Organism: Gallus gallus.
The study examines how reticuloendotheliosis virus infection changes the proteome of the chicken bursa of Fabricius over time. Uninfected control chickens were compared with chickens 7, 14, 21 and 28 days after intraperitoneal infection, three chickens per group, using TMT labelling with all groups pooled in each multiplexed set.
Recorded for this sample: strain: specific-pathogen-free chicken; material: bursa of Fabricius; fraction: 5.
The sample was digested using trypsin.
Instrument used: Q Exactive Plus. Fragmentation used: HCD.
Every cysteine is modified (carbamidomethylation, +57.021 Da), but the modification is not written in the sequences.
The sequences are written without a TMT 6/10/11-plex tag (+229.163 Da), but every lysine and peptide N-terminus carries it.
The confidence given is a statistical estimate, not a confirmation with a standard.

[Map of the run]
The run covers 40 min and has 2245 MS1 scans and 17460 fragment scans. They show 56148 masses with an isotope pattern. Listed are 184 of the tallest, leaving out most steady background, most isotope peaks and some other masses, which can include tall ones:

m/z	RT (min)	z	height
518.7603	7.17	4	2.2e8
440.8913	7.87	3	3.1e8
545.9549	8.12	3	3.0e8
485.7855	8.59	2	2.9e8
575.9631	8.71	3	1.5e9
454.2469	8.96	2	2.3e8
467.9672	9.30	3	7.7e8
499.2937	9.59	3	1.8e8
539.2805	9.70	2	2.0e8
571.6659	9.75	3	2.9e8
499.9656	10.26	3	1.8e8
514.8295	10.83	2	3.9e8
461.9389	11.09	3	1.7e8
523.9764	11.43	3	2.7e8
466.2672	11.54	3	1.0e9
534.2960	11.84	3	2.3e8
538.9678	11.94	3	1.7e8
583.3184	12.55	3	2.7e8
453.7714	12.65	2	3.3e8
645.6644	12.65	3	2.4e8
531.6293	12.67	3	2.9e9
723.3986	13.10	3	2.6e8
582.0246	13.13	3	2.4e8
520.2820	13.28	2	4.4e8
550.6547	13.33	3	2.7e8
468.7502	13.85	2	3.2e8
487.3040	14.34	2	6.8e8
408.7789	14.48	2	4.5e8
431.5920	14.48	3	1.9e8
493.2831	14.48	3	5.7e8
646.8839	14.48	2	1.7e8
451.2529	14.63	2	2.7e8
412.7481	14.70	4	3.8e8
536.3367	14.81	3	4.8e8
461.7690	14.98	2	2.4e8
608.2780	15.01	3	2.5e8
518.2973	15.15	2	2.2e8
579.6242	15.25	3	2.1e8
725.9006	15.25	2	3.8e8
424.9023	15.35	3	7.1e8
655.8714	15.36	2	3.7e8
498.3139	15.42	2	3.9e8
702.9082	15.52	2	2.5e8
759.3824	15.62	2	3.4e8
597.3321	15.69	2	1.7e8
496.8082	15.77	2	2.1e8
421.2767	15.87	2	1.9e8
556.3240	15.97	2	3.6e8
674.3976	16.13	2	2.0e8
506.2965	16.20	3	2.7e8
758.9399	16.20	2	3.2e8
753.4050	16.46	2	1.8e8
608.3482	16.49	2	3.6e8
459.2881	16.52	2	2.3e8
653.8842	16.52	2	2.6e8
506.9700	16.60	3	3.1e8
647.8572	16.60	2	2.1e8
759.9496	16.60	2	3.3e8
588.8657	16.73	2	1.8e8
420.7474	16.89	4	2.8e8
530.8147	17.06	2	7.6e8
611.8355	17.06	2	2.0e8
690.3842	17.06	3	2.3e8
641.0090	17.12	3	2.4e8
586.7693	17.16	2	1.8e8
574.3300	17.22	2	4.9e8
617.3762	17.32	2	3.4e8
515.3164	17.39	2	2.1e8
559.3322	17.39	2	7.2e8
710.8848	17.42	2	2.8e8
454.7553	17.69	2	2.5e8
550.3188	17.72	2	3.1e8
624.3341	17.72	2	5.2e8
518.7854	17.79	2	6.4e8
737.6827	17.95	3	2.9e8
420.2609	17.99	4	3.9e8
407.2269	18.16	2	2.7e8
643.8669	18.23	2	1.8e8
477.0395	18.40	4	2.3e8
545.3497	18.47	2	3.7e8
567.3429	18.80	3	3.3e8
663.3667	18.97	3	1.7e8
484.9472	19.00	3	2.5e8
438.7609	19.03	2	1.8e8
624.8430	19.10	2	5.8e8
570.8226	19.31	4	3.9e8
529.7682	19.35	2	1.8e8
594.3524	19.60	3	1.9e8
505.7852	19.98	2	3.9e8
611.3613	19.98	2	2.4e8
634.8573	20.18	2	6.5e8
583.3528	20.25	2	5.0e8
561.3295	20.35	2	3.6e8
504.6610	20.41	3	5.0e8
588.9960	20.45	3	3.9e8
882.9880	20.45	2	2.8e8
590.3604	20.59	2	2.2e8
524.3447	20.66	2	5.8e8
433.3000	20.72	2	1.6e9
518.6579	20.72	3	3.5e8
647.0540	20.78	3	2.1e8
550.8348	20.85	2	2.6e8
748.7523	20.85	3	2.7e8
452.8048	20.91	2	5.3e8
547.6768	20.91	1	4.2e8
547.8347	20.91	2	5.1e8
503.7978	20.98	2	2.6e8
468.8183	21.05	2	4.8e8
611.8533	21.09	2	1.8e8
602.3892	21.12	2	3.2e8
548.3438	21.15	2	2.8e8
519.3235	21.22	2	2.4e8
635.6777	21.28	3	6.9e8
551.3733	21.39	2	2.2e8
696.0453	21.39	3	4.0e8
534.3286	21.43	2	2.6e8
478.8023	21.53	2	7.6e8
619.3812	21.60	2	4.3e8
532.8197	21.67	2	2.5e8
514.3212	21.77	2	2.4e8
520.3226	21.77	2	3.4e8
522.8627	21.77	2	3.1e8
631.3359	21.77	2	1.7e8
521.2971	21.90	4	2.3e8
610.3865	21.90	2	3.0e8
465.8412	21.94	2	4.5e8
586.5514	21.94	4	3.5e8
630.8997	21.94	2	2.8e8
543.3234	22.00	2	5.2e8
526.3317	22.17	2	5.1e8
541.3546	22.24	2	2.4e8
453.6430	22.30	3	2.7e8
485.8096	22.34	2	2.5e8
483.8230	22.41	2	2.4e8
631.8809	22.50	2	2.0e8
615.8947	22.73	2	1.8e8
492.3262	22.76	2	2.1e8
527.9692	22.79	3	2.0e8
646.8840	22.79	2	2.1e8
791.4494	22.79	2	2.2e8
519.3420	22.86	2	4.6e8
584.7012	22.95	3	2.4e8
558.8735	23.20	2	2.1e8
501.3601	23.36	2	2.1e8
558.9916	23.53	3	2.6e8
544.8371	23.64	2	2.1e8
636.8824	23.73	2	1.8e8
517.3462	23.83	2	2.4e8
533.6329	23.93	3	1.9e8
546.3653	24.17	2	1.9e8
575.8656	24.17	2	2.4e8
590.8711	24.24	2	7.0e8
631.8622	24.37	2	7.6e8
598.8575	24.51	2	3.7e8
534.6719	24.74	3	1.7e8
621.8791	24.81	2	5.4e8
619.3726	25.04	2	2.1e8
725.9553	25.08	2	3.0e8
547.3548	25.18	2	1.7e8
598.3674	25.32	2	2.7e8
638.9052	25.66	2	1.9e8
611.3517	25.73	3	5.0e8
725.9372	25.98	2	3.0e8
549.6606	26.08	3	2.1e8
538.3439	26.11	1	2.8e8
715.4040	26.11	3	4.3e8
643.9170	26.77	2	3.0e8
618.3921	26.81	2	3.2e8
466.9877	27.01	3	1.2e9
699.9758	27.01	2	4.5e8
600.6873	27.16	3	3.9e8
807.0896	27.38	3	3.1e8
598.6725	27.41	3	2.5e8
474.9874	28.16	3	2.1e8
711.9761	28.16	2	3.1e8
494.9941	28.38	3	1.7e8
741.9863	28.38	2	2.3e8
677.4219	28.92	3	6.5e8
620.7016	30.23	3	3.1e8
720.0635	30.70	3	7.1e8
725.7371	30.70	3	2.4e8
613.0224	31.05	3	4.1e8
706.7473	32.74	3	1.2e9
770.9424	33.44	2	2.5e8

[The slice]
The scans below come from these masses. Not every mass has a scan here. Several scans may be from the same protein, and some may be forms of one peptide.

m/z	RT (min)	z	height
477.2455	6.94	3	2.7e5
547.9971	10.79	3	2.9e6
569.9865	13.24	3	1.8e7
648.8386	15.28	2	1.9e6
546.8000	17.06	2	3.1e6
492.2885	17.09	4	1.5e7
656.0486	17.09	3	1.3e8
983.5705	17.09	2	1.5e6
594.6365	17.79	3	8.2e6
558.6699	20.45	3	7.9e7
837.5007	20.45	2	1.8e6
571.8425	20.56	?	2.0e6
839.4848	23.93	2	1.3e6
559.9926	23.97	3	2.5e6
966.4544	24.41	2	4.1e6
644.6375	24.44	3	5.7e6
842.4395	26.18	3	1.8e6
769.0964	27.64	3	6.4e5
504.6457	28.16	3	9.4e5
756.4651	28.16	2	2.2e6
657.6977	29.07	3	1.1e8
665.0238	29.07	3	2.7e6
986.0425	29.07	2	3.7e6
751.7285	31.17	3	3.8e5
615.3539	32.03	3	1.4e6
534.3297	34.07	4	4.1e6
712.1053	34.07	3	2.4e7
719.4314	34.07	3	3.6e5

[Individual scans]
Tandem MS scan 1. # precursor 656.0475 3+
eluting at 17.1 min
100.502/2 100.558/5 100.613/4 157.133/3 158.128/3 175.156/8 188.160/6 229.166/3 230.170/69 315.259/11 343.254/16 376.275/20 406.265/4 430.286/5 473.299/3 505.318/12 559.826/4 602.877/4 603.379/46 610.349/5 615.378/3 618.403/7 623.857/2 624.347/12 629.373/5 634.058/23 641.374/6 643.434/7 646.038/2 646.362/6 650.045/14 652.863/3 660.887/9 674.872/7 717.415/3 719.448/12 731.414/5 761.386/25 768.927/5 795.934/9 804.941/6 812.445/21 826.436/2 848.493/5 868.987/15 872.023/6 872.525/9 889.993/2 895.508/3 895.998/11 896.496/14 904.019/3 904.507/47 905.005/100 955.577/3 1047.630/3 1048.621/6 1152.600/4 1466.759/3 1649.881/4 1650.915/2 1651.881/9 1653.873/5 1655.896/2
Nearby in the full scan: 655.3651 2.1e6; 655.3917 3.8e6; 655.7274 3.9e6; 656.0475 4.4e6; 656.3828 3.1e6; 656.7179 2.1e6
Best match: LSSEDKETIEK
Reliability: near certain, 99%
Protein: Endoplasmic reticulum chaperone BiP (HSPA5, Q90593)
Peak annotations:
ion	m/z
intact tag	230.170
y6²⁺	603.379
b5	761.386
y10²⁺	812.445
y1	376.275
b1	343.254
p-H2O³⁺	650.045
y2	505.318
b7²⁺	624.347
y4	719.448
a1	315.259
y7²⁺	660.887
b10²⁺	795.934
b8²⁺	674.872
y3	618.403
b4	646.362
b9²⁺	731.414
y5	848.493
b2	430.286
y9²⁺	768.927
b6²⁺	559.826

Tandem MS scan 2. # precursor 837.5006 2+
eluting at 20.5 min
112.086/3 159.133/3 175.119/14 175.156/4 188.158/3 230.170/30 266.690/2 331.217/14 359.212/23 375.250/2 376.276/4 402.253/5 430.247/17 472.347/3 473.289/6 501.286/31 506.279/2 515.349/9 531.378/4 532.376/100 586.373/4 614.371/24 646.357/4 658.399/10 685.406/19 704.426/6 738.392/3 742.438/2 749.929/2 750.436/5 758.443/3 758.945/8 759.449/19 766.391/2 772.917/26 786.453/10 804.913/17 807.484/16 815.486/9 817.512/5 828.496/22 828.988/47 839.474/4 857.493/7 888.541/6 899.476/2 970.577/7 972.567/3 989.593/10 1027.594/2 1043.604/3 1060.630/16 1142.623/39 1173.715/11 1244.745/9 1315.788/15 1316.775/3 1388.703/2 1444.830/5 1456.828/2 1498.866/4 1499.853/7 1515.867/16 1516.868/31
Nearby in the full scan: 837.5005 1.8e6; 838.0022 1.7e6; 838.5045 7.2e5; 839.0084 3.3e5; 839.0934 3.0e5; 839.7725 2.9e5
Best match: EAALATALGDKR
Reliability: near certain, 99%
Protein: Lamin-B1 (LMNB1, P14731)
Peak annotations:
ion	m/z
y2	532.376
p-NH3²⁺	828.988
b10	1142.623
b3	501.286
intact tag	230.170
b4	614.371
b1	359.212
p-H2O²⁺	828.496
b5	685.406
b2	430.247
y8	1060.630
y11	1315.788
a1	331.217
y1	175.119
y9	1173.715
y7	989.593
b6	786.453
y11²⁺	658.399
y10	1244.745
y2-NH3	515.349
b7	857.493
b8	970.577
y6	888.541
y4	704.426
a3	473.289
b11²⁺	750.436
y5	817.512
a2	402.253
b7-H2O	839.474
a4	586.373
y8-NH3	1043.604
imm R-NH3	112.086
y7-NH3	972.567
b9	1027.594

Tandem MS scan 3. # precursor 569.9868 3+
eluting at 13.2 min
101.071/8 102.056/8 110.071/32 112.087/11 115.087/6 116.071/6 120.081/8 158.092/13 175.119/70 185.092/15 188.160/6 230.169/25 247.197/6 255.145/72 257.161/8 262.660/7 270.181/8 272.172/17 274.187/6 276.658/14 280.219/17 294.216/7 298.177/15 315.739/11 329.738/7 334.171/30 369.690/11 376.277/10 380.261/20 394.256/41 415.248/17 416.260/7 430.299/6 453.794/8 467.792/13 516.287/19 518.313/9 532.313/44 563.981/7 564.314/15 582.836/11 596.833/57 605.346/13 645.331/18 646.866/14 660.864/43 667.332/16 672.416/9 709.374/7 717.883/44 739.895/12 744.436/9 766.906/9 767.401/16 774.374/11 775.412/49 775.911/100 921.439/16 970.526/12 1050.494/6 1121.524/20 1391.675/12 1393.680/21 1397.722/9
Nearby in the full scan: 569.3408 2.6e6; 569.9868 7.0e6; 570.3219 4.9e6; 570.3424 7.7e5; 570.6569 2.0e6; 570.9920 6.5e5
Best match: KAEFEEQNVR
Reliability: near certain, 99%
Protein: CGG triplet repeat binding protein 1 (CGGBP1, A0A1D5NUG1)
Peak annotations:
ion	m/z
y1	175.119
b6²⁺	596.833
b8²⁺	717.883
b5²⁺	532.313
b7²⁺	660.864
b3²⁺	394.256
intact tag	230.169
y9	1121.524
y4	516.287
y5	645.331
y7	921.439
p-NH3³⁺	564.314
b4²⁺	467.792
y1-NH3	158.092
y6	774.374
imm R-NH3	112.087
imm Q	101.071
imm F	120.081
imm E	102.056
y2-NH3	257.161
b1²⁺	294.216
p-H2O³⁺	563.981
b8-NH3²⁺	709.374
b2²⁺	329.738
y2	274.187
y8	1050.494

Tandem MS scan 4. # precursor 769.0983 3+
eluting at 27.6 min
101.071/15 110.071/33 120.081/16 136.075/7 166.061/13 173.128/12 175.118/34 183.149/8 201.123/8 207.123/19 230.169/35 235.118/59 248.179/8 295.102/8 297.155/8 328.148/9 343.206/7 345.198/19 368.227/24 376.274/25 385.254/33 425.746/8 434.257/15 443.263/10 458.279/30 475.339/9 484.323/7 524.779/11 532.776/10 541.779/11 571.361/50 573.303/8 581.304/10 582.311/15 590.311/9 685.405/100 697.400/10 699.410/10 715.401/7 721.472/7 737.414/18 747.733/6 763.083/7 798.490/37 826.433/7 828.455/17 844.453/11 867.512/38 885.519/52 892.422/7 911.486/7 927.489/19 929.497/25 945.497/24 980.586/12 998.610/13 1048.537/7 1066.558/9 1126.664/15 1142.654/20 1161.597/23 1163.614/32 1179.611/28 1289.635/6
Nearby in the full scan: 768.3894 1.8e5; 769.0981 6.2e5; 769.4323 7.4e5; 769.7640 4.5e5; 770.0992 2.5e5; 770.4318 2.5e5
Best match: DLLNLSLQPHM(ox)VQSVPLR
Reliability: likely, 70%
Peak annotations:
ion	m/z
b4	685.405
internal PH	235.118
b6	885.519
b3	571.361
b6-H2O	867.512
b5	798.490
intact tag	230.169
y1	175.118
y3	385.254
imm H	110.071
b2	458.279
y10	1179.611
y3-NH3	368.227
internal PH-CO	207.123
b1	345.198
b8	1126.664
imm Q	101.071
b7	998.610
b7-H2O	980.586
internal LS-CO	173.128
y6	699.410
y10-H2O²⁺	581.304
y10²⁺	590.311
internal LS	201.123
b14²⁺	911.486
y4	484.323

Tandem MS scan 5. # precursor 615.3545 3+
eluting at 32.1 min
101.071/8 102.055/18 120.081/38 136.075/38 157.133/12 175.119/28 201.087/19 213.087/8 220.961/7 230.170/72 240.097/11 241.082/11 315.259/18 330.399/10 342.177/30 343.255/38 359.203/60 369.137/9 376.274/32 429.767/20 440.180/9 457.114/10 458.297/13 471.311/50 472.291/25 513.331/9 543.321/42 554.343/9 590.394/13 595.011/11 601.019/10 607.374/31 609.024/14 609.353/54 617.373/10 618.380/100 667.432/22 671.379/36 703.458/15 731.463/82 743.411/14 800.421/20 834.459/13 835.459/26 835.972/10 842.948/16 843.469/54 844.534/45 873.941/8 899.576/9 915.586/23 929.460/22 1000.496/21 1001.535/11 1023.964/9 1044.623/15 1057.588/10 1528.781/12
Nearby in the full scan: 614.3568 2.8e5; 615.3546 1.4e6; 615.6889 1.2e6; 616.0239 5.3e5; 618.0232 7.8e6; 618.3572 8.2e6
Best match: LQFILAEEQALPSR
Reliability: near certain, 99%
Protein: Dynactin subunit 3 (DCTN3, A0A8V0Y2J9)
Peak annotations:
ion	m/z
b3	618.380
b4	731.463
intact tag	230.170
y3	359.203
p-H2O³⁺	609.353
b2	471.311
b5	844.534
y5	543.321
b1	343.255
imm F	120.081
y6	671.379
y3-NH3	342.177
y1	175.119
y4	472.291
b6	915.586
y8	929.460
y9	1000.496
y7	800.421
internal AE	201.087
a1	315.259
imm E	102.055
b7	1044.623
a3	590.394
imm Q	101.071

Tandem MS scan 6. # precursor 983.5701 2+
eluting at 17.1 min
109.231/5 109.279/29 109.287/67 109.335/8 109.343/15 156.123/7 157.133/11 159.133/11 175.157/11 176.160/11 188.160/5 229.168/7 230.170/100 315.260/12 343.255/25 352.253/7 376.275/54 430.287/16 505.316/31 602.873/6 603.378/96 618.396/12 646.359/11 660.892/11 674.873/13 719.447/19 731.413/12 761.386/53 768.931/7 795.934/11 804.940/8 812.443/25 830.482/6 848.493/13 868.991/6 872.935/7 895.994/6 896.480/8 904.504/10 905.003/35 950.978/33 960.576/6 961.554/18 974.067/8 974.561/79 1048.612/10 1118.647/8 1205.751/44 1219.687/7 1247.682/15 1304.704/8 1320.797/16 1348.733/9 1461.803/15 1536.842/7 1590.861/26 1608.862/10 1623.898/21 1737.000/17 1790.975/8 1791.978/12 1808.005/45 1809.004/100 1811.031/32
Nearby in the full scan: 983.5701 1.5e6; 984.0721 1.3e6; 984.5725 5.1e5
Same neutral mass as scan 1, in a different charge state and at about the same time. The peaks in common include scan 1's y2, y3, y4, y5, y6²⁺, y7²⁺, y9²⁺ and y10²⁺.
Best match: LSSEDKETIEK
Reliability: near certain, 99%
Protein: Endoplasmic reticulum chaperone BiP (HSPA5, Q90593)
Peak annotations:
ion	m/z
intact tag	230.170
y6²⁺	603.378
p-H2O²⁺	974.561
y1	376.275
b5	761.386
y6	1205.751
y2	505.316
b10	1590.861
y10²⁺	812.443
b1	343.255
y10	1623.898
y4	719.447
b2	430.287
b7	1247.682
b9	1461.803
b8²⁺	674.873
y5	848.493
a1	315.260
b9²⁺	731.413
y3	618.396
b4	646.359
b10²⁺	795.934
y7²⁺	660.892
b8	1348.733
b6	1118.647
y9	1536.842
a7	1219.687
y9²⁺	768.931
y5-H2O	830.482

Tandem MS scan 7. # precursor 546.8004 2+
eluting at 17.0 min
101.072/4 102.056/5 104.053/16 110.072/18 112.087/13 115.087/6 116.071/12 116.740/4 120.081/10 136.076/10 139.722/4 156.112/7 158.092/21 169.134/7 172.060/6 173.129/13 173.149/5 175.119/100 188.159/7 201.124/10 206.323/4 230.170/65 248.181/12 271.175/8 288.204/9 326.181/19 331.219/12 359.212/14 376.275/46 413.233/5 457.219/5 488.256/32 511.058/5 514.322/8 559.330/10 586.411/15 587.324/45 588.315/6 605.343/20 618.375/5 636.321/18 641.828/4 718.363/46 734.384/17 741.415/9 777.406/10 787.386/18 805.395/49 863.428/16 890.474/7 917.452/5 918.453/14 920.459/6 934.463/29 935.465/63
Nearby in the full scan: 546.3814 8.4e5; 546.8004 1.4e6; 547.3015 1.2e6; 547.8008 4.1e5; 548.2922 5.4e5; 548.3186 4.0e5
Best match: EEVMSLR
Reliability: very likely, 85%
Protein: Conserved oligomeric Golgi complex subunit 2 (COG2, A0A8V0XVQ4)
Peak annotations:
ion	m/z
y1	175.119
intact tag	230.170
b5	805.395
b4	718.363
b3	587.324
b2	488.256
y1-NH3	158.092
y5	605.343
b5-H2O	787.386
y6	734.384
imm M	104.053
b1	359.212
internal SL-CO	173.129
imm R-NH3	112.087
a1	331.219
a5	777.406
internal SL	201.124
a3	559.330
y2	288.204
y2-NH3	271.175
y5-NH3	588.315
imm E	102.056

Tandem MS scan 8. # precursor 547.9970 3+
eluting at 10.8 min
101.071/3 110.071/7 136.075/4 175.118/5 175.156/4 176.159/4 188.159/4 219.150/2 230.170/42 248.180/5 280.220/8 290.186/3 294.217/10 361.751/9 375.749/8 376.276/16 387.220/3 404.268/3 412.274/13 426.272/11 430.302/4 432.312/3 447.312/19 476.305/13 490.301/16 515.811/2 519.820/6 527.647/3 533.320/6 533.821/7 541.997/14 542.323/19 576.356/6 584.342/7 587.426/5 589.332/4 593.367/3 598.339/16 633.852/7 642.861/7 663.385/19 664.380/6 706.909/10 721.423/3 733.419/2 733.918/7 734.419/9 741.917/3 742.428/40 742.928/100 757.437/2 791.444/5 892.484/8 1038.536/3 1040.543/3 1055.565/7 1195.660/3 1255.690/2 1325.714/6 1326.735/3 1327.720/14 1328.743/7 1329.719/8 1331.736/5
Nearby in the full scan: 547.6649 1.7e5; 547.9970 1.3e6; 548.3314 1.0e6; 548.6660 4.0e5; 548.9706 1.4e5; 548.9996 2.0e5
Best match: KYTQSEAK
Reliability: near certain, 99%
Protein: Acylphosphatase-1 (ACYP1, P07032)
Peak annotations:
ion	m/z
intact tag	230.170
p-NH3³⁺	542.323
y4	663.385
y2	447.312
b6²⁺	598.339
y1	376.276
b4²⁺	490.301
p-H2O³⁺	541.997
b3²⁺	426.272
b1²⁺	294.217
y6	892.484
b2²⁺	375.749
b7²⁺	633.852
b5²⁺	533.821
y7	1055.565
y3	576.356
y5	791.444
b1	587.426
imm Y	136.075
b6-H2O²⁺	589.332
y7-NH3	1038.536
b6	1195.660
imm Q	101.071
y5-H2O²⁺	387.220

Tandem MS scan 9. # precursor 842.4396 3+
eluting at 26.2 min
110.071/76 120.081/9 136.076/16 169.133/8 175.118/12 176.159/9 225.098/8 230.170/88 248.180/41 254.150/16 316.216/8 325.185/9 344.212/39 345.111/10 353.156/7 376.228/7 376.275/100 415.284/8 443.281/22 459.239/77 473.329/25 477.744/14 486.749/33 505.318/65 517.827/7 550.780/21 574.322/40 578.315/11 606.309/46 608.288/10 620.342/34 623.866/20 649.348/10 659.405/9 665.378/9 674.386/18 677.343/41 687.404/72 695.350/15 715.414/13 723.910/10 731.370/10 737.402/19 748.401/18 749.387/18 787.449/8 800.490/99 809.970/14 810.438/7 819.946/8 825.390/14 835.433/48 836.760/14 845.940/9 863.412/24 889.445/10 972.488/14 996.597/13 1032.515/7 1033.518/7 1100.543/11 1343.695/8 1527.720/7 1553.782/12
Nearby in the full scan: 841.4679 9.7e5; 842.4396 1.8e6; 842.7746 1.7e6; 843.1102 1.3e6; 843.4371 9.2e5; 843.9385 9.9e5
Best match: NVMLLPVGAADDGAHSQN(deam)EK
Reliability: near certain, 99%
Protein: Cytosolic non-specific dipeptidase (RCJMB04_4l9, Q5ZLV5)
Peak annotations:
ion	m/z
y1	376.275
b5	800.490
intact tag	230.170
imm H	110.071
b4	687.404
y2	505.318
y5	835.433
b3	574.322
b1	344.212
y3	620.342
y6²⁺	486.749
y15²⁺	863.412
b2	443.281
y8²⁺	550.780
y4	748.401
internal PVG	254.150
y6-H2O²⁺	477.744
p-NH3³⁺	836.760
y6	972.488
b7	996.597
y8	1100.543
y9²⁺	608.288
y4-NH3	731.370
b16²⁺	889.445
a4	659.405
b15²⁺	845.940
internal PVGA	325.185
a1	316.216
internal HS	225.098
a2	415.284
y18-NH3²⁺	1033.518
internal HSQ	353.156

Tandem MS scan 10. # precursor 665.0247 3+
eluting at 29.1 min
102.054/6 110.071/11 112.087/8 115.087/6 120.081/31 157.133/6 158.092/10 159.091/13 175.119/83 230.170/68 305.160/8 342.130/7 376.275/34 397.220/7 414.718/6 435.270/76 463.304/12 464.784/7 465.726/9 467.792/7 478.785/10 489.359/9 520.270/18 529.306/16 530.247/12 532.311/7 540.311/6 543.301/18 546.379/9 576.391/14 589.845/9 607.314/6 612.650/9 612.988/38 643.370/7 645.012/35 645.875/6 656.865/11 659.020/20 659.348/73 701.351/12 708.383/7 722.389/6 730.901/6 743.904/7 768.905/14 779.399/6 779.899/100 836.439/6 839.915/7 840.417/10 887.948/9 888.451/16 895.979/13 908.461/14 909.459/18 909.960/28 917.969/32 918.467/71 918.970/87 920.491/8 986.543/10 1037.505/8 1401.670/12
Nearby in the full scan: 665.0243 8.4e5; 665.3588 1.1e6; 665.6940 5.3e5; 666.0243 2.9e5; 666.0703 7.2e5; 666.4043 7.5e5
Best match: AKFEELNMDLFR plus a sodium ion in place of a proton (+21.982 Da), site not determined
Reliability: very likely, 90%
Protein: Endoplasmic reticulum chaperone BiP (HSPA5, Q90593)
Peak annotations:
ion	m/z
b9²⁺	779.899
y1	175.119
y3	435.270
p-NH3³⁺	659.348
intact tag	230.170
imm F	120.081
p-H2O³⁺	659.020
b5²⁺	543.301
y7	908.461
y8²⁺	530.247
b7²⁺	656.865
y1-NH3	158.092
imm R-NH3	112.087
y2-NH3	305.160
b4²⁺	467.792
imm E	102.054
b10²⁺	836.439
b8²⁺	722.389

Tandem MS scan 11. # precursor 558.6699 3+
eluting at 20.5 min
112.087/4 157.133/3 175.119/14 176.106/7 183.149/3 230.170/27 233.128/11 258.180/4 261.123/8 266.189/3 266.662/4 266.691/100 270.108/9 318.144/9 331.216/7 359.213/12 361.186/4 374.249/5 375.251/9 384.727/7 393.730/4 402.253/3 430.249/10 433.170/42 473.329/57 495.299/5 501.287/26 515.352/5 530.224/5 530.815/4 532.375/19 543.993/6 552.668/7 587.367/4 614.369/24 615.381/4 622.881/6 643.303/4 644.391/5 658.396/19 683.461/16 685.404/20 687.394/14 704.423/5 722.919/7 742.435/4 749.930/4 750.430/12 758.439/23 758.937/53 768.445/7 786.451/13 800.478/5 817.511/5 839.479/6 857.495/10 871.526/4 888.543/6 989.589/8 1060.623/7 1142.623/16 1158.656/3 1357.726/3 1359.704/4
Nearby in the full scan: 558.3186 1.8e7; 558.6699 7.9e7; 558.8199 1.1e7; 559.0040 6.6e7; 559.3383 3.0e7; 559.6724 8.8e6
The same neutral mass as scan 2, in a different charge state and at about the same time. The peaks in common include that scan's y1, y2, y4, y5, y6, y7, y8 and y11²⁺.
Best match: EAALATALGDKR
Reliability: near certain, 99%
Protein: Lamin-B1 (LMNB1, P14731)
Peak annotations:
ion	m/z
y2²⁺	266.691
intact tag	230.170
b3	501.287
b4	614.369
b5	685.404
y11²⁺	658.396
y2	532.375
b10	1142.623
y1	175.119
y4-NH3	687.394
b6	786.451
b1	359.213
b7	857.495
b2	430.249
y7	989.589
y8	1060.623
p-H2O³⁺	552.668
b6-H2O	768.445
a1	331.216
y6	888.543
y10²⁺	622.881
b7-H2O	839.479
y7²⁺	495.299
y2-NH3	515.352
y4	704.423
y5-NH3	800.478
y5	817.511
y8²⁺	530.815
y6-NH3	871.526
imm R-NH3	112.087
y9²⁺	587.367
y2-NH3²⁺	258.180
a2	402.253

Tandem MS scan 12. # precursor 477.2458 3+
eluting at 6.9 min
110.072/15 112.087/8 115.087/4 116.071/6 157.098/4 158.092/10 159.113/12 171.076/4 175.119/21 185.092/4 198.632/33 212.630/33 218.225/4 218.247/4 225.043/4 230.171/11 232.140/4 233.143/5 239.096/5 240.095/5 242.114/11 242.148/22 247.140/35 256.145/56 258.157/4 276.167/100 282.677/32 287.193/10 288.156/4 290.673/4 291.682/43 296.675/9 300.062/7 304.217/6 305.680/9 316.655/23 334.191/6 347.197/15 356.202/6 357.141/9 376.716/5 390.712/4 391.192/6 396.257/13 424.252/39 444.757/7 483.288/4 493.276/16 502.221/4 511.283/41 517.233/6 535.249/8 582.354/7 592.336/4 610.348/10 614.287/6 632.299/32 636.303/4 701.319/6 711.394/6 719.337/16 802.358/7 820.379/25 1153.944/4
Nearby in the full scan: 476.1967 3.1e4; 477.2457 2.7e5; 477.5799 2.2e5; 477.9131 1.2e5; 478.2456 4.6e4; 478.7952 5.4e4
Best match: GHSVTSP(ox)QDTR
Reliability: likely, 65%
Protein: Phosphomannomutase (PMM2, A0A8V0Z0B1), if the peptide is right
Peak annotations:
ion	m/z
y2	276.167
b3²⁺	256.145
b3	511.283
b2	424.252
b3-H2O²⁺	247.140
b2²⁺	212.630
y5	632.299
y7	820.379
y5²⁺	316.655
y1	175.119
y6	719.337
b3-H2O	493.276
b5-H2O²⁺	347.197
imm H	110.072
a2	396.257
intact tag	230.171
internal P(ox)Q	242.114
b4	610.348
b1	287.193
y1-NH3	158.092
b4²⁺	305.680
b4-H2O²⁺	296.675
internal P(ox)QD	357.141
imm R-NH3	112.087
y7-H2O	802.358
a4	582.354
b5	711.394
b5²⁺	356.202
y3	391.192
y6-H2O	701.319
y5-H2O	614.287
internal SVT	288.156
b6-H2O²⁺	390.712
b4-H2O	592.336
y4-NH3	502.221
a3	483.288
y2-H2O	258.157

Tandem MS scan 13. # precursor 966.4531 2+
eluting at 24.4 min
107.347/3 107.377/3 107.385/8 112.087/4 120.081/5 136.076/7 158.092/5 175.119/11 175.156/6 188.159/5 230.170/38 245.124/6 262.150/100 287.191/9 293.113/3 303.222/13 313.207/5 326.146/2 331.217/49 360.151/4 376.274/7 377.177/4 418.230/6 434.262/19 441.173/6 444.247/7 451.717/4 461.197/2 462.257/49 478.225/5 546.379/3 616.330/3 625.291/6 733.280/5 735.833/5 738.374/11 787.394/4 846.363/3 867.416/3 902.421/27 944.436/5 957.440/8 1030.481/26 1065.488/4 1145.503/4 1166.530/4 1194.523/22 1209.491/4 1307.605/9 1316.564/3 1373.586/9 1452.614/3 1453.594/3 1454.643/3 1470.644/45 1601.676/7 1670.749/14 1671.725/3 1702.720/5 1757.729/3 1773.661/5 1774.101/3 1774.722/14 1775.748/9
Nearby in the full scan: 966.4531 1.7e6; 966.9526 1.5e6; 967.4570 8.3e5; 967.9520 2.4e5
Best match: TMPGGNDYEIFTDSR
Reliability: near certain, 99%
Protein: Phosphomannomutase (PMM2, A0A8V0Z0B1)
Peak annotations:
ion	m/z
y2	262.150
b2	462.257
b1	331.217
y13	1470.644
intact tag	230.170
b7	902.421
y8	1030.481
b9	1194.523
a2	434.262
b13	1670.749
a1	303.222
y1	175.119
y6	738.374
y12	1373.586
b10	1307.605
p-H2O²⁺	957.440
y14	1601.676
imm Y	136.076
b2-H2O	444.247
y2-NH3	245.124
y5	625.291
internal PGGND	441.173
y1-NH3	158.092
y4	478.225
imm F	120.081
y13²⁺	735.833
a9	1166.530
b8	1065.488
y3	377.177
y9	1145.503
y3-NH3	360.151
imm R-NH3	112.087
b6	787.394
b4	616.330
y7	867.416
y11	1316.564
internal YE	293.113
y4-NH3	461.197
internal PGGN	326.146

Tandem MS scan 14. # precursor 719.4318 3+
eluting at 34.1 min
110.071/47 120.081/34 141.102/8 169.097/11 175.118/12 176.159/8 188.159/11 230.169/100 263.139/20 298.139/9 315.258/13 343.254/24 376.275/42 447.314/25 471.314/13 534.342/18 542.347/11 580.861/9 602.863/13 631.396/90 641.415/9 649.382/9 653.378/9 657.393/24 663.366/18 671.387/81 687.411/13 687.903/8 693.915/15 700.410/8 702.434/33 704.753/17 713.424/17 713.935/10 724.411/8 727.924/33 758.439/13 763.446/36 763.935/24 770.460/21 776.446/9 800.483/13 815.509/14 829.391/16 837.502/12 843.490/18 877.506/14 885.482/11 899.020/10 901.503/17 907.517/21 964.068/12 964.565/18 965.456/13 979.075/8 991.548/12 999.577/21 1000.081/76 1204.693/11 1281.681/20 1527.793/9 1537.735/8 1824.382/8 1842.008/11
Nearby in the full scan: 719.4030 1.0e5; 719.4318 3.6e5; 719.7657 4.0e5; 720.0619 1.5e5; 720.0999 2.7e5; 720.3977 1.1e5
Best match: none found

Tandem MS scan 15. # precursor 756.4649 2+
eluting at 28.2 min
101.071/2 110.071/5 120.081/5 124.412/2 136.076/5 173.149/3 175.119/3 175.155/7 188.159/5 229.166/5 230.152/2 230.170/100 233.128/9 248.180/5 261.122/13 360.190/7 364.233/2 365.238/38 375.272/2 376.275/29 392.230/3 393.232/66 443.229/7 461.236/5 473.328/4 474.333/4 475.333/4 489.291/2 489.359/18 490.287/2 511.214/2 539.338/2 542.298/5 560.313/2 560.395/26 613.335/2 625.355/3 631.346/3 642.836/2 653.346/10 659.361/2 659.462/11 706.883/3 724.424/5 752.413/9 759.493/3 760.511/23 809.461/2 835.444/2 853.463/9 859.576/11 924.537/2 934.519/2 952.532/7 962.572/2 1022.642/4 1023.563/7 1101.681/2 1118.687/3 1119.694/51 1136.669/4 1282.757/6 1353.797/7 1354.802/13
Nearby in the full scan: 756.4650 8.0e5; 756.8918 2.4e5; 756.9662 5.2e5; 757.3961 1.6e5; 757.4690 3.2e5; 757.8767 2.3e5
Best match: YPYVTVALK
Reliability: near certain, 99%
Protein: COMM domain-containing protein 6 (COMMD6, A0A8V0X6G5)
Peak annotations:
ion	m/z
intact tag	230.170
b1	393.232
y8	1119.694
a1	365.238
y1	376.275
y3	560.395
y5	760.511
y2	489.359
internal PY	261.122
y4	659.462
y6	859.576
b3	653.346
b4	752.413
b5	853.463
internal PY-CO	233.128
b7	1023.563
b6	952.532
internal PYV	360.190
imm Y	136.076
a4	724.424
internal PYVT	461.236
y7	1022.642
internal PYVTVA	631.346
a3	625.355
b2	490.287
y8-H2O	1101.681
b6-H2O	934.519
a6	924.537

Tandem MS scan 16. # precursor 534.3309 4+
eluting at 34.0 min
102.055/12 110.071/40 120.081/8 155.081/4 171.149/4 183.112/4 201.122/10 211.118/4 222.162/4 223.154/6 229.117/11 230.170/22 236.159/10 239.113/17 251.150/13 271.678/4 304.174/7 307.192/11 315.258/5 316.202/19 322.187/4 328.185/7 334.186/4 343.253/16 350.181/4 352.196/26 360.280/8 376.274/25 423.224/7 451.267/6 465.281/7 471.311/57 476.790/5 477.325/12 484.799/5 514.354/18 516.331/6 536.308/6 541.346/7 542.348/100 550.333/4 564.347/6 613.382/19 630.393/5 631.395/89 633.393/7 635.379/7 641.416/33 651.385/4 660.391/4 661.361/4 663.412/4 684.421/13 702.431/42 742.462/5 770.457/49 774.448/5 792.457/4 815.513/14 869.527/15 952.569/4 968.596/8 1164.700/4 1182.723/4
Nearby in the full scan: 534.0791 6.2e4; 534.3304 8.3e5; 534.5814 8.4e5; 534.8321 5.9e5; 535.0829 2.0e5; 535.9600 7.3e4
Best match: LQAVEVVITHLAPGTK
Reliability: near certain, 99%
Protein: Calcium regulated heat stable protein 1 (CARHSP1, A0A8V0Z094)
Peak annotations:
ion	m/z
b3	542.348
y4	631.395
b2	471.311
b5	770.457
y5	702.431
imm H	110.071
b4	641.416
internal ITH	352.196
y1	376.274
intact tag	230.170
y4²⁺	316.202
y4-H2O	613.382
a3	514.354
internal TH	239.113
b1	343.253
b6	869.527
y6	815.513
y5-H2O	684.421
internal HL	251.150
imm E	102.055
y2	477.325
y4-H2O²⁺	307.192
internal VE	229.117
internal VE-CO	201.122
b7	968.596
y10²⁺	633.393
internal ITHL	465.281
internal VEV	328.185
internal VITH	451.267
internal HL-CO	223.154
y3-H2O	516.331
y7²⁺	476.790
a5	742.462
a1	315.258
internal ITH-H2O	334.186
internal PG	155.081
b10-H2O²⁺	651.385
internal HLA	322.187
b9	1182.723
b10²⁺	660.391
y7	952.569
internal TH-CO	211.118

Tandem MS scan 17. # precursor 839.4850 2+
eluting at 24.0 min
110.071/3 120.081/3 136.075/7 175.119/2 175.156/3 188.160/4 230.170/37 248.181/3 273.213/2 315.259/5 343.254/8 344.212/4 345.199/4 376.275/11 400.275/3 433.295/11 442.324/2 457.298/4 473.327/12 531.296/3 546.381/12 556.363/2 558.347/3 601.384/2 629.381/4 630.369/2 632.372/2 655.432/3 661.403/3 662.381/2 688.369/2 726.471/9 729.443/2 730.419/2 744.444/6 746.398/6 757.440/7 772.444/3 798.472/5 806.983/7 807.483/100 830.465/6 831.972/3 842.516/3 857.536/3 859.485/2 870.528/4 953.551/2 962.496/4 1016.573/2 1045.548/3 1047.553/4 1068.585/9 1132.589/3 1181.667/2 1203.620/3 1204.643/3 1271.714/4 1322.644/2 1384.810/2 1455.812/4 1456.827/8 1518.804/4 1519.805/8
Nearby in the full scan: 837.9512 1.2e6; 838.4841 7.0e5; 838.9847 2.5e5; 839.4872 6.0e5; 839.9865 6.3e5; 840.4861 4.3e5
Best match: LGGTAQLM(ox)DIGK
Reliability: near certain, 99%
Protein: Cytosolic non-specific dipeptidase (RCJMB04_4l9, Q5ZLV5)
Peak annotations:
ion	m/z
p-CH4SO²⁺	807.483
intact tag	230.170
y3	546.381
y2	433.295
y1	376.275
b9-CH4SO	1068.585
b1	343.254
b6	757.440
y5-CH4SO	744.444
a1	315.259
b7	870.528
b5	629.381
b3	457.298
y11-CH4SO	1271.714
y4	661.403
b9	1132.589
b4	558.347
y9-NH3	1204.643
b2	400.275
b10-CH4SO	1181.667
a6	729.443
a5	601.384

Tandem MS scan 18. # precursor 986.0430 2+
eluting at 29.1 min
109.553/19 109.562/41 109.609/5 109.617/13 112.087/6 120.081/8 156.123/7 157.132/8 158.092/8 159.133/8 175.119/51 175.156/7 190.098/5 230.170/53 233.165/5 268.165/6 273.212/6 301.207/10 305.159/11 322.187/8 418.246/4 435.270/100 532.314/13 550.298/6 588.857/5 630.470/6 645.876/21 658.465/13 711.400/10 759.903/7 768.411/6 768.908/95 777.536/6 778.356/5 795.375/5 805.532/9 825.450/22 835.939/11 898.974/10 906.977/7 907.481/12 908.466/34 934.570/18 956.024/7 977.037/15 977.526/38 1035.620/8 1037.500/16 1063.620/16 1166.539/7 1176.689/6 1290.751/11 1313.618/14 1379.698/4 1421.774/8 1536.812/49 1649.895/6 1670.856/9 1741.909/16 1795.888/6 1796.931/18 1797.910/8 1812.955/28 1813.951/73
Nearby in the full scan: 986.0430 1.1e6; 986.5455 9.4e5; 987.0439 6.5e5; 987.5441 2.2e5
Against scan 10, this peptide measures about 21.98 Da lighter. Shared peaks include that scan's y1, y3 and y7. Moved by the same mass, divided by the ion's charge: scan 10's b7²⁺ to 645.876, b8²⁺ to 711.400, b9²⁺ to 768.908, b10²⁺ to 825.450.
Best match: AKFEELNMDLFR
Reliability: near certain, 99%
Protein: Endoplasmic reticulum chaperone BiP (HSPA5, Q90593)
Peak annotations:
ion	m/z
y3	435.270
b9²⁺	768.908
intact tag	230.170
y1	175.119
b9	1536.812
p-NH3²⁺	977.526
y7	908.466
b10²⁺	825.450
b7²⁺	645.876
b4	934.570
b5	1063.620
y8	1037.500
p-H2O²⁺	977.037
y10	1313.618
b2	658.465
y11²⁺	835.939
b7	1290.751
y2-NH3	305.159
b11²⁺	898.974
b8²⁺	711.400
b1	301.207
b3	805.532
y11	1670.856
a5	1035.620
imm F	120.081
y1-NH3	158.092
b8	1421.774
y2	322.187
y9	1166.539
b9-H2O²⁺	759.903
imm R-NH3	112.087
a2	630.470
b6	1176.689
y4	550.298
a1	273.212
a3	777.536
b10	1649.895
y6	795.375
b6²⁺	588.857
y6-NH3	778.356
y3-NH3	418.246

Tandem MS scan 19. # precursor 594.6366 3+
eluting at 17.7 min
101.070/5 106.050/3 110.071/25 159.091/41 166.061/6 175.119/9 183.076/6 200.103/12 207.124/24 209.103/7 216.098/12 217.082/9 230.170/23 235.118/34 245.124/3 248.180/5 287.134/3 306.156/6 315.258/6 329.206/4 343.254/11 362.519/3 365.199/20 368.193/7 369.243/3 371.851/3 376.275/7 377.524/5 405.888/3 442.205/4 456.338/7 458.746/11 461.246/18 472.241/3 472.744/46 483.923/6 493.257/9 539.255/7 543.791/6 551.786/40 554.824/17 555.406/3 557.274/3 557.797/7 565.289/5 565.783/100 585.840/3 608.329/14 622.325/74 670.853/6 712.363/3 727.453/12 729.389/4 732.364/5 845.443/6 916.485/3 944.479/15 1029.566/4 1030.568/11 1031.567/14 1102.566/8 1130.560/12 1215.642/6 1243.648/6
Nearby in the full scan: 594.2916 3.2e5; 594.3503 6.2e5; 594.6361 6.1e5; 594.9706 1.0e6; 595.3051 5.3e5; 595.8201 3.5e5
Best match: RPMDSQWIPHAQS
Reliability: near certain, 99%
Protein: Signal transducer and activator of transcription (STAT5A, A0A8V0ZMK5)
Peak annotations:
ion	m/z
b7²⁺	565.783
b8²⁺	622.325
b6²⁺	472.744
imm W	159.091
internal PH	235.118
imm H	110.071
internal PH-CO	207.124
intact tag	230.170
b4²⁺	365.199
b6	944.479
internal AQ	200.103
y2-H2O	216.098
b7	1130.560
y2-NH3	217.082
a7	1102.566
y5	539.255
internal HA	209.103
internal PHA	306.156
a8	1215.642
b8	1243.648
b9²⁺	670.853
imm Q	101.070
b4	729.389
y4	442.205
b7-NH3²⁺	557.274
b4-NH3	712.363
y1	106.050
a6	916.485
y3-H2O	287.134

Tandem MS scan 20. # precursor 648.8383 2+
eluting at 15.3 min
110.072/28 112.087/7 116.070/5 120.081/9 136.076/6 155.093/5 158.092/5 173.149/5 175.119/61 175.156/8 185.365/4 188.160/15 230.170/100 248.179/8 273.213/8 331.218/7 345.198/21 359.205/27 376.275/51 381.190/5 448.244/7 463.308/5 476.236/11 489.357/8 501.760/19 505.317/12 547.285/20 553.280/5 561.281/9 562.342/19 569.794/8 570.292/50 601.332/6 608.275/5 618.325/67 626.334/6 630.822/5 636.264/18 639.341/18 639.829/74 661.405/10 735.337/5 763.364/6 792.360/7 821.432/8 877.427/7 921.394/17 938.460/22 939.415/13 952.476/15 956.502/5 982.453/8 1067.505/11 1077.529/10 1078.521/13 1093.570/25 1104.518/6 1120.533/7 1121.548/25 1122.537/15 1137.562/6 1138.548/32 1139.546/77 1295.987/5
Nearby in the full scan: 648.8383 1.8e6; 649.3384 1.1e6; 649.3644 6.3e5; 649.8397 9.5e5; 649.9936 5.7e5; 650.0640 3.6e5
Best match: DMCVGEK
Reliability: near certain, 99%
Protein: peptidylprolyl isomerase (FKBP14, A0A8V0X275)
Peak annotations:
ion	m/z
intact tag	230.170
p-H2O²⁺	639.829
y1	376.275
b1	345.198
y3	562.342
b3	636.264
b6	921.394
y6	952.476
y2	505.317
b2	476.236
y4	661.405
y5	821.432
a2	448.244
b5	792.360
a3	608.275
b4	735.337

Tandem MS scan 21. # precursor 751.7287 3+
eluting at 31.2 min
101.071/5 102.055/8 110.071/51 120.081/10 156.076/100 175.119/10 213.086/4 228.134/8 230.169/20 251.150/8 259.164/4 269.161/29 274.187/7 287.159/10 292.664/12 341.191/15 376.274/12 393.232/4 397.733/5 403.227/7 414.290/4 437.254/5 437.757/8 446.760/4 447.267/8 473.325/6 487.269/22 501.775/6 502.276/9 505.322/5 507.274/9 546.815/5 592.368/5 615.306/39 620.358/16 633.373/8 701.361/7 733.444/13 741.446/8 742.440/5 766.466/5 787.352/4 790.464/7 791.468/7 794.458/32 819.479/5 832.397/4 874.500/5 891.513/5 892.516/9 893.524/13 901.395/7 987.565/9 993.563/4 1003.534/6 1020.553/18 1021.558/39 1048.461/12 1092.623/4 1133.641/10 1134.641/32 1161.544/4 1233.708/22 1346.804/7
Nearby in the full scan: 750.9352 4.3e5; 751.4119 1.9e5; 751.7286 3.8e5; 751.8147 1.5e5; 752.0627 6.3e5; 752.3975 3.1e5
Best match: EQPPLVQAIFNGDPDEVR
Reliability: near certain, 99%
Protein: Ankyrin repeat domain 28 (ANKRD28, A0A3Q2U8S7)
Peak annotations:
ion	m/z
y5	615.306
b5	794.458
b2	487.269
intact tag	230.169
b6	893.524
y9	1048.461
imm F	120.081
y1	175.119
imm E	102.055
y2	274.187
y3	403.227
y8	901.395
a5	766.466
imm Q	101.071
y7	787.352
b8	1092.623
y10	1161.544

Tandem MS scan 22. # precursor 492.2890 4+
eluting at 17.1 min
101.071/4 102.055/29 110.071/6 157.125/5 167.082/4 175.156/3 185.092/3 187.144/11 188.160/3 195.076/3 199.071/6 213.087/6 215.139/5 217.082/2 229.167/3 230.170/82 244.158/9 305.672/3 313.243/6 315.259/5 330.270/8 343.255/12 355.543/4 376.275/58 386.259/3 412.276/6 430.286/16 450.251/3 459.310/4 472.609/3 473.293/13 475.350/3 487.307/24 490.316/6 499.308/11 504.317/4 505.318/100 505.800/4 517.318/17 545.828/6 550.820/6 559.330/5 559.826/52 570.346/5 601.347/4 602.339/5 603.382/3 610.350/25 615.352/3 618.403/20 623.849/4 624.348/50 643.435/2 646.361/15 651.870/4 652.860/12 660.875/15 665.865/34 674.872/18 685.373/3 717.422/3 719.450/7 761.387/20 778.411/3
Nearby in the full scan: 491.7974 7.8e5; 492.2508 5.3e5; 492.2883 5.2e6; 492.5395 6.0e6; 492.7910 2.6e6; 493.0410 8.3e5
Same neutral mass as scan 6, at another charge and at about the same time. Recurring here: scan 6's b4, b5, b8²⁺, y1, y2, y3, y4 and y6²⁺.
Best match: LSSEDKETIEK
Reliability: near certain, 99%
Protein: Endoplasmic reticulum chaperone BiP (HSPA5, Q90593)
Peak annotations:
ion	m/z
y2	505.318
intact tag	230.170
y1	376.275
b6²⁺	559.826
b7²⁺	624.348
b8-H2O²⁺	665.865
imm E	102.055
y2-H2O	487.307
y3	618.403
b5	761.387
b8²⁺	674.872
b3	517.318
b2	430.286
b4	646.361
internal DK	473.293
b1	343.255
b3-H2O	499.308
internal TI-CO	187.144
y2-H2O²⁺	244.158
y4	719.450
internal SE-H2O	199.071
b2-H2O	412.276
b6-H2O²⁺	550.820
internal TI	215.139
a1	315.259
internal EDK	602.339
y6²⁺	603.382
internal SE	217.082

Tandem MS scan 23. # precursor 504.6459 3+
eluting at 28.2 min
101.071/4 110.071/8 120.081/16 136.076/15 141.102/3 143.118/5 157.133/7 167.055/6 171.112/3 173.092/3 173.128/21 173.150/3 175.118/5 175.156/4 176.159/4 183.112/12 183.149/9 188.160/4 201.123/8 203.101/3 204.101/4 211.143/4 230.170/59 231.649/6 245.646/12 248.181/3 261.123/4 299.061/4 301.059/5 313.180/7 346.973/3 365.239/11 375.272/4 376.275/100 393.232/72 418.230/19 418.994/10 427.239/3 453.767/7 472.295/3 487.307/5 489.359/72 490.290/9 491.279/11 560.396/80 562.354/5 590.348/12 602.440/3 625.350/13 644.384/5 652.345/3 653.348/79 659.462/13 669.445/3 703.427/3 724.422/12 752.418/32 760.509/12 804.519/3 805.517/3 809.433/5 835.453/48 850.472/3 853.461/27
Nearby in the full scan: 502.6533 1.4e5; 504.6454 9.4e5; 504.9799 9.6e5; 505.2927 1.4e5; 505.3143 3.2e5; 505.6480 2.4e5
Same neutral mass as scan 15, at another charge and at about the same time. The peaks in common include that scan's b3, b4, b5, y1, y2, y3, y4 and y5.
Best match: YPYVTVALK
Reliability: near certain, 99%
Protein: COMM domain-containing protein 6 (COMMD6, A0A8V0X6G5)
Peak annotations:
ion	m/z
y1	376.275
y3	560.396
b3	653.348
y2	489.359
b1	393.232
intact tag	230.170
b5-H2O	835.453
b4	752.418
b5	853.461
internal VT-CO	173.128
imm Y	136.076
y4	659.462
a3	625.350
a4	724.422
y5	760.509
internal VT-H2O	183.112
a1	365.239
b2	490.290
internal VT	201.123
internal VA-CO	143.118
internal PY	261.123
internal VA	171.112

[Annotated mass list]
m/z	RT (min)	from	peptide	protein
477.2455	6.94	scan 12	GHSVTSP(ox)QDTR (uncertain)	PMM2, if the peptide is right
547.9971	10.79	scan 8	KYTQSEAK	ACYP1
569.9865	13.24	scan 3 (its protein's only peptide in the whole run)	KAEFEEQNVR	CGGBP1 (rests on one peptide)
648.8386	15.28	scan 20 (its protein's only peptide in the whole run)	DMCVGEK	FKBP14 (rests on one peptide)
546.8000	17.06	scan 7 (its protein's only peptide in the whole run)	EEVMSLR	COG2 (rests on one peptide)
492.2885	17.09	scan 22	LSSEDKETIEK	HSPA5
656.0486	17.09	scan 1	LSSEDKETIEK	HSPA5
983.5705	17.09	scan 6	LSSEDKETIEK	HSPA5
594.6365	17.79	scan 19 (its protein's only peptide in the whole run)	RPMDSQWIPHAQS	STAT5A (rests on one peptide)
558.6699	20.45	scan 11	EAALATALGDKR	LMNB1
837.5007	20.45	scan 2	EAALATALGDKR	LMNB1
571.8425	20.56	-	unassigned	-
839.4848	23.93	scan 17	LGGTAQLM(ox)DIGK	Cytosolic non-specific dipeptidase (Q5ZLV5)
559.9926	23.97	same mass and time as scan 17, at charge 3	LGGTAQLM(ox)DIGK	Cytosolic non-specific dipeptidase (Q5ZLV5)
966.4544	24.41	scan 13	TMPGGNDYEIFTDSR	PMM2
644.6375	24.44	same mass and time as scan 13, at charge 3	TMPGGNDYEIFTDSR	PMM2
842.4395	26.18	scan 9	NVMLLPVGAADDGAHSQN(deam)EK	Cytosolic non-specific dipeptidase (Q5ZLV5)
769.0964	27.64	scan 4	DLLNLSLQPHM(ox)VQSVPLR (uncertain)	-
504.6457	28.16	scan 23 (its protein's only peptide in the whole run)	YPYVTVALK	COMMD6 (rests on one peptide)
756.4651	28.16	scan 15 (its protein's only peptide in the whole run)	YPYVTVALK	COMMD6 (rests on one peptide)
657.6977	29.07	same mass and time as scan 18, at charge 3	AKFEELNMDLFR	HSPA5
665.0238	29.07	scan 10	AKFEELNMDLFR with a sodium ion in place of a proton (+21.982 Da) (unlocalised)	HSPA5
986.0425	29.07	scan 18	AKFEELNMDLFR	HSPA5
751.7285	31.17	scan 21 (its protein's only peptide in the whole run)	EQPPLVQAIFNGDPDEVR	ANKRD28 (rests on one peptide)
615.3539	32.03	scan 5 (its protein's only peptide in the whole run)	LQFILAEEQALPSR	DCTN3 (rests on one peptide)
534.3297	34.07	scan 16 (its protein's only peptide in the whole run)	LQAVEVVITHLAPGTK	CARHSP1 (rests on one peptide)
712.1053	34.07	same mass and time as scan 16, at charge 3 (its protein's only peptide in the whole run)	LQAVEVVITHLAPGTK	CARHSP1 (rests on one peptide)
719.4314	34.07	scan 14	unassigned	-

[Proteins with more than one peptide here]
- Scans 1, 6, 10, 18 and 22: 2 peptides of Endoplasmic reticulum chaperone BiP (HSPA5, Q90593). These scans cover residues 323-334 and 584-594 of its 652 residues.
- Scans 9 and 17: 2 peptides of Cytosolic non-specific dipeptidase (RCJMB04_4l9, Q5ZLV5). These scans cover residues 55-66 and 431-450 of its 475 residues.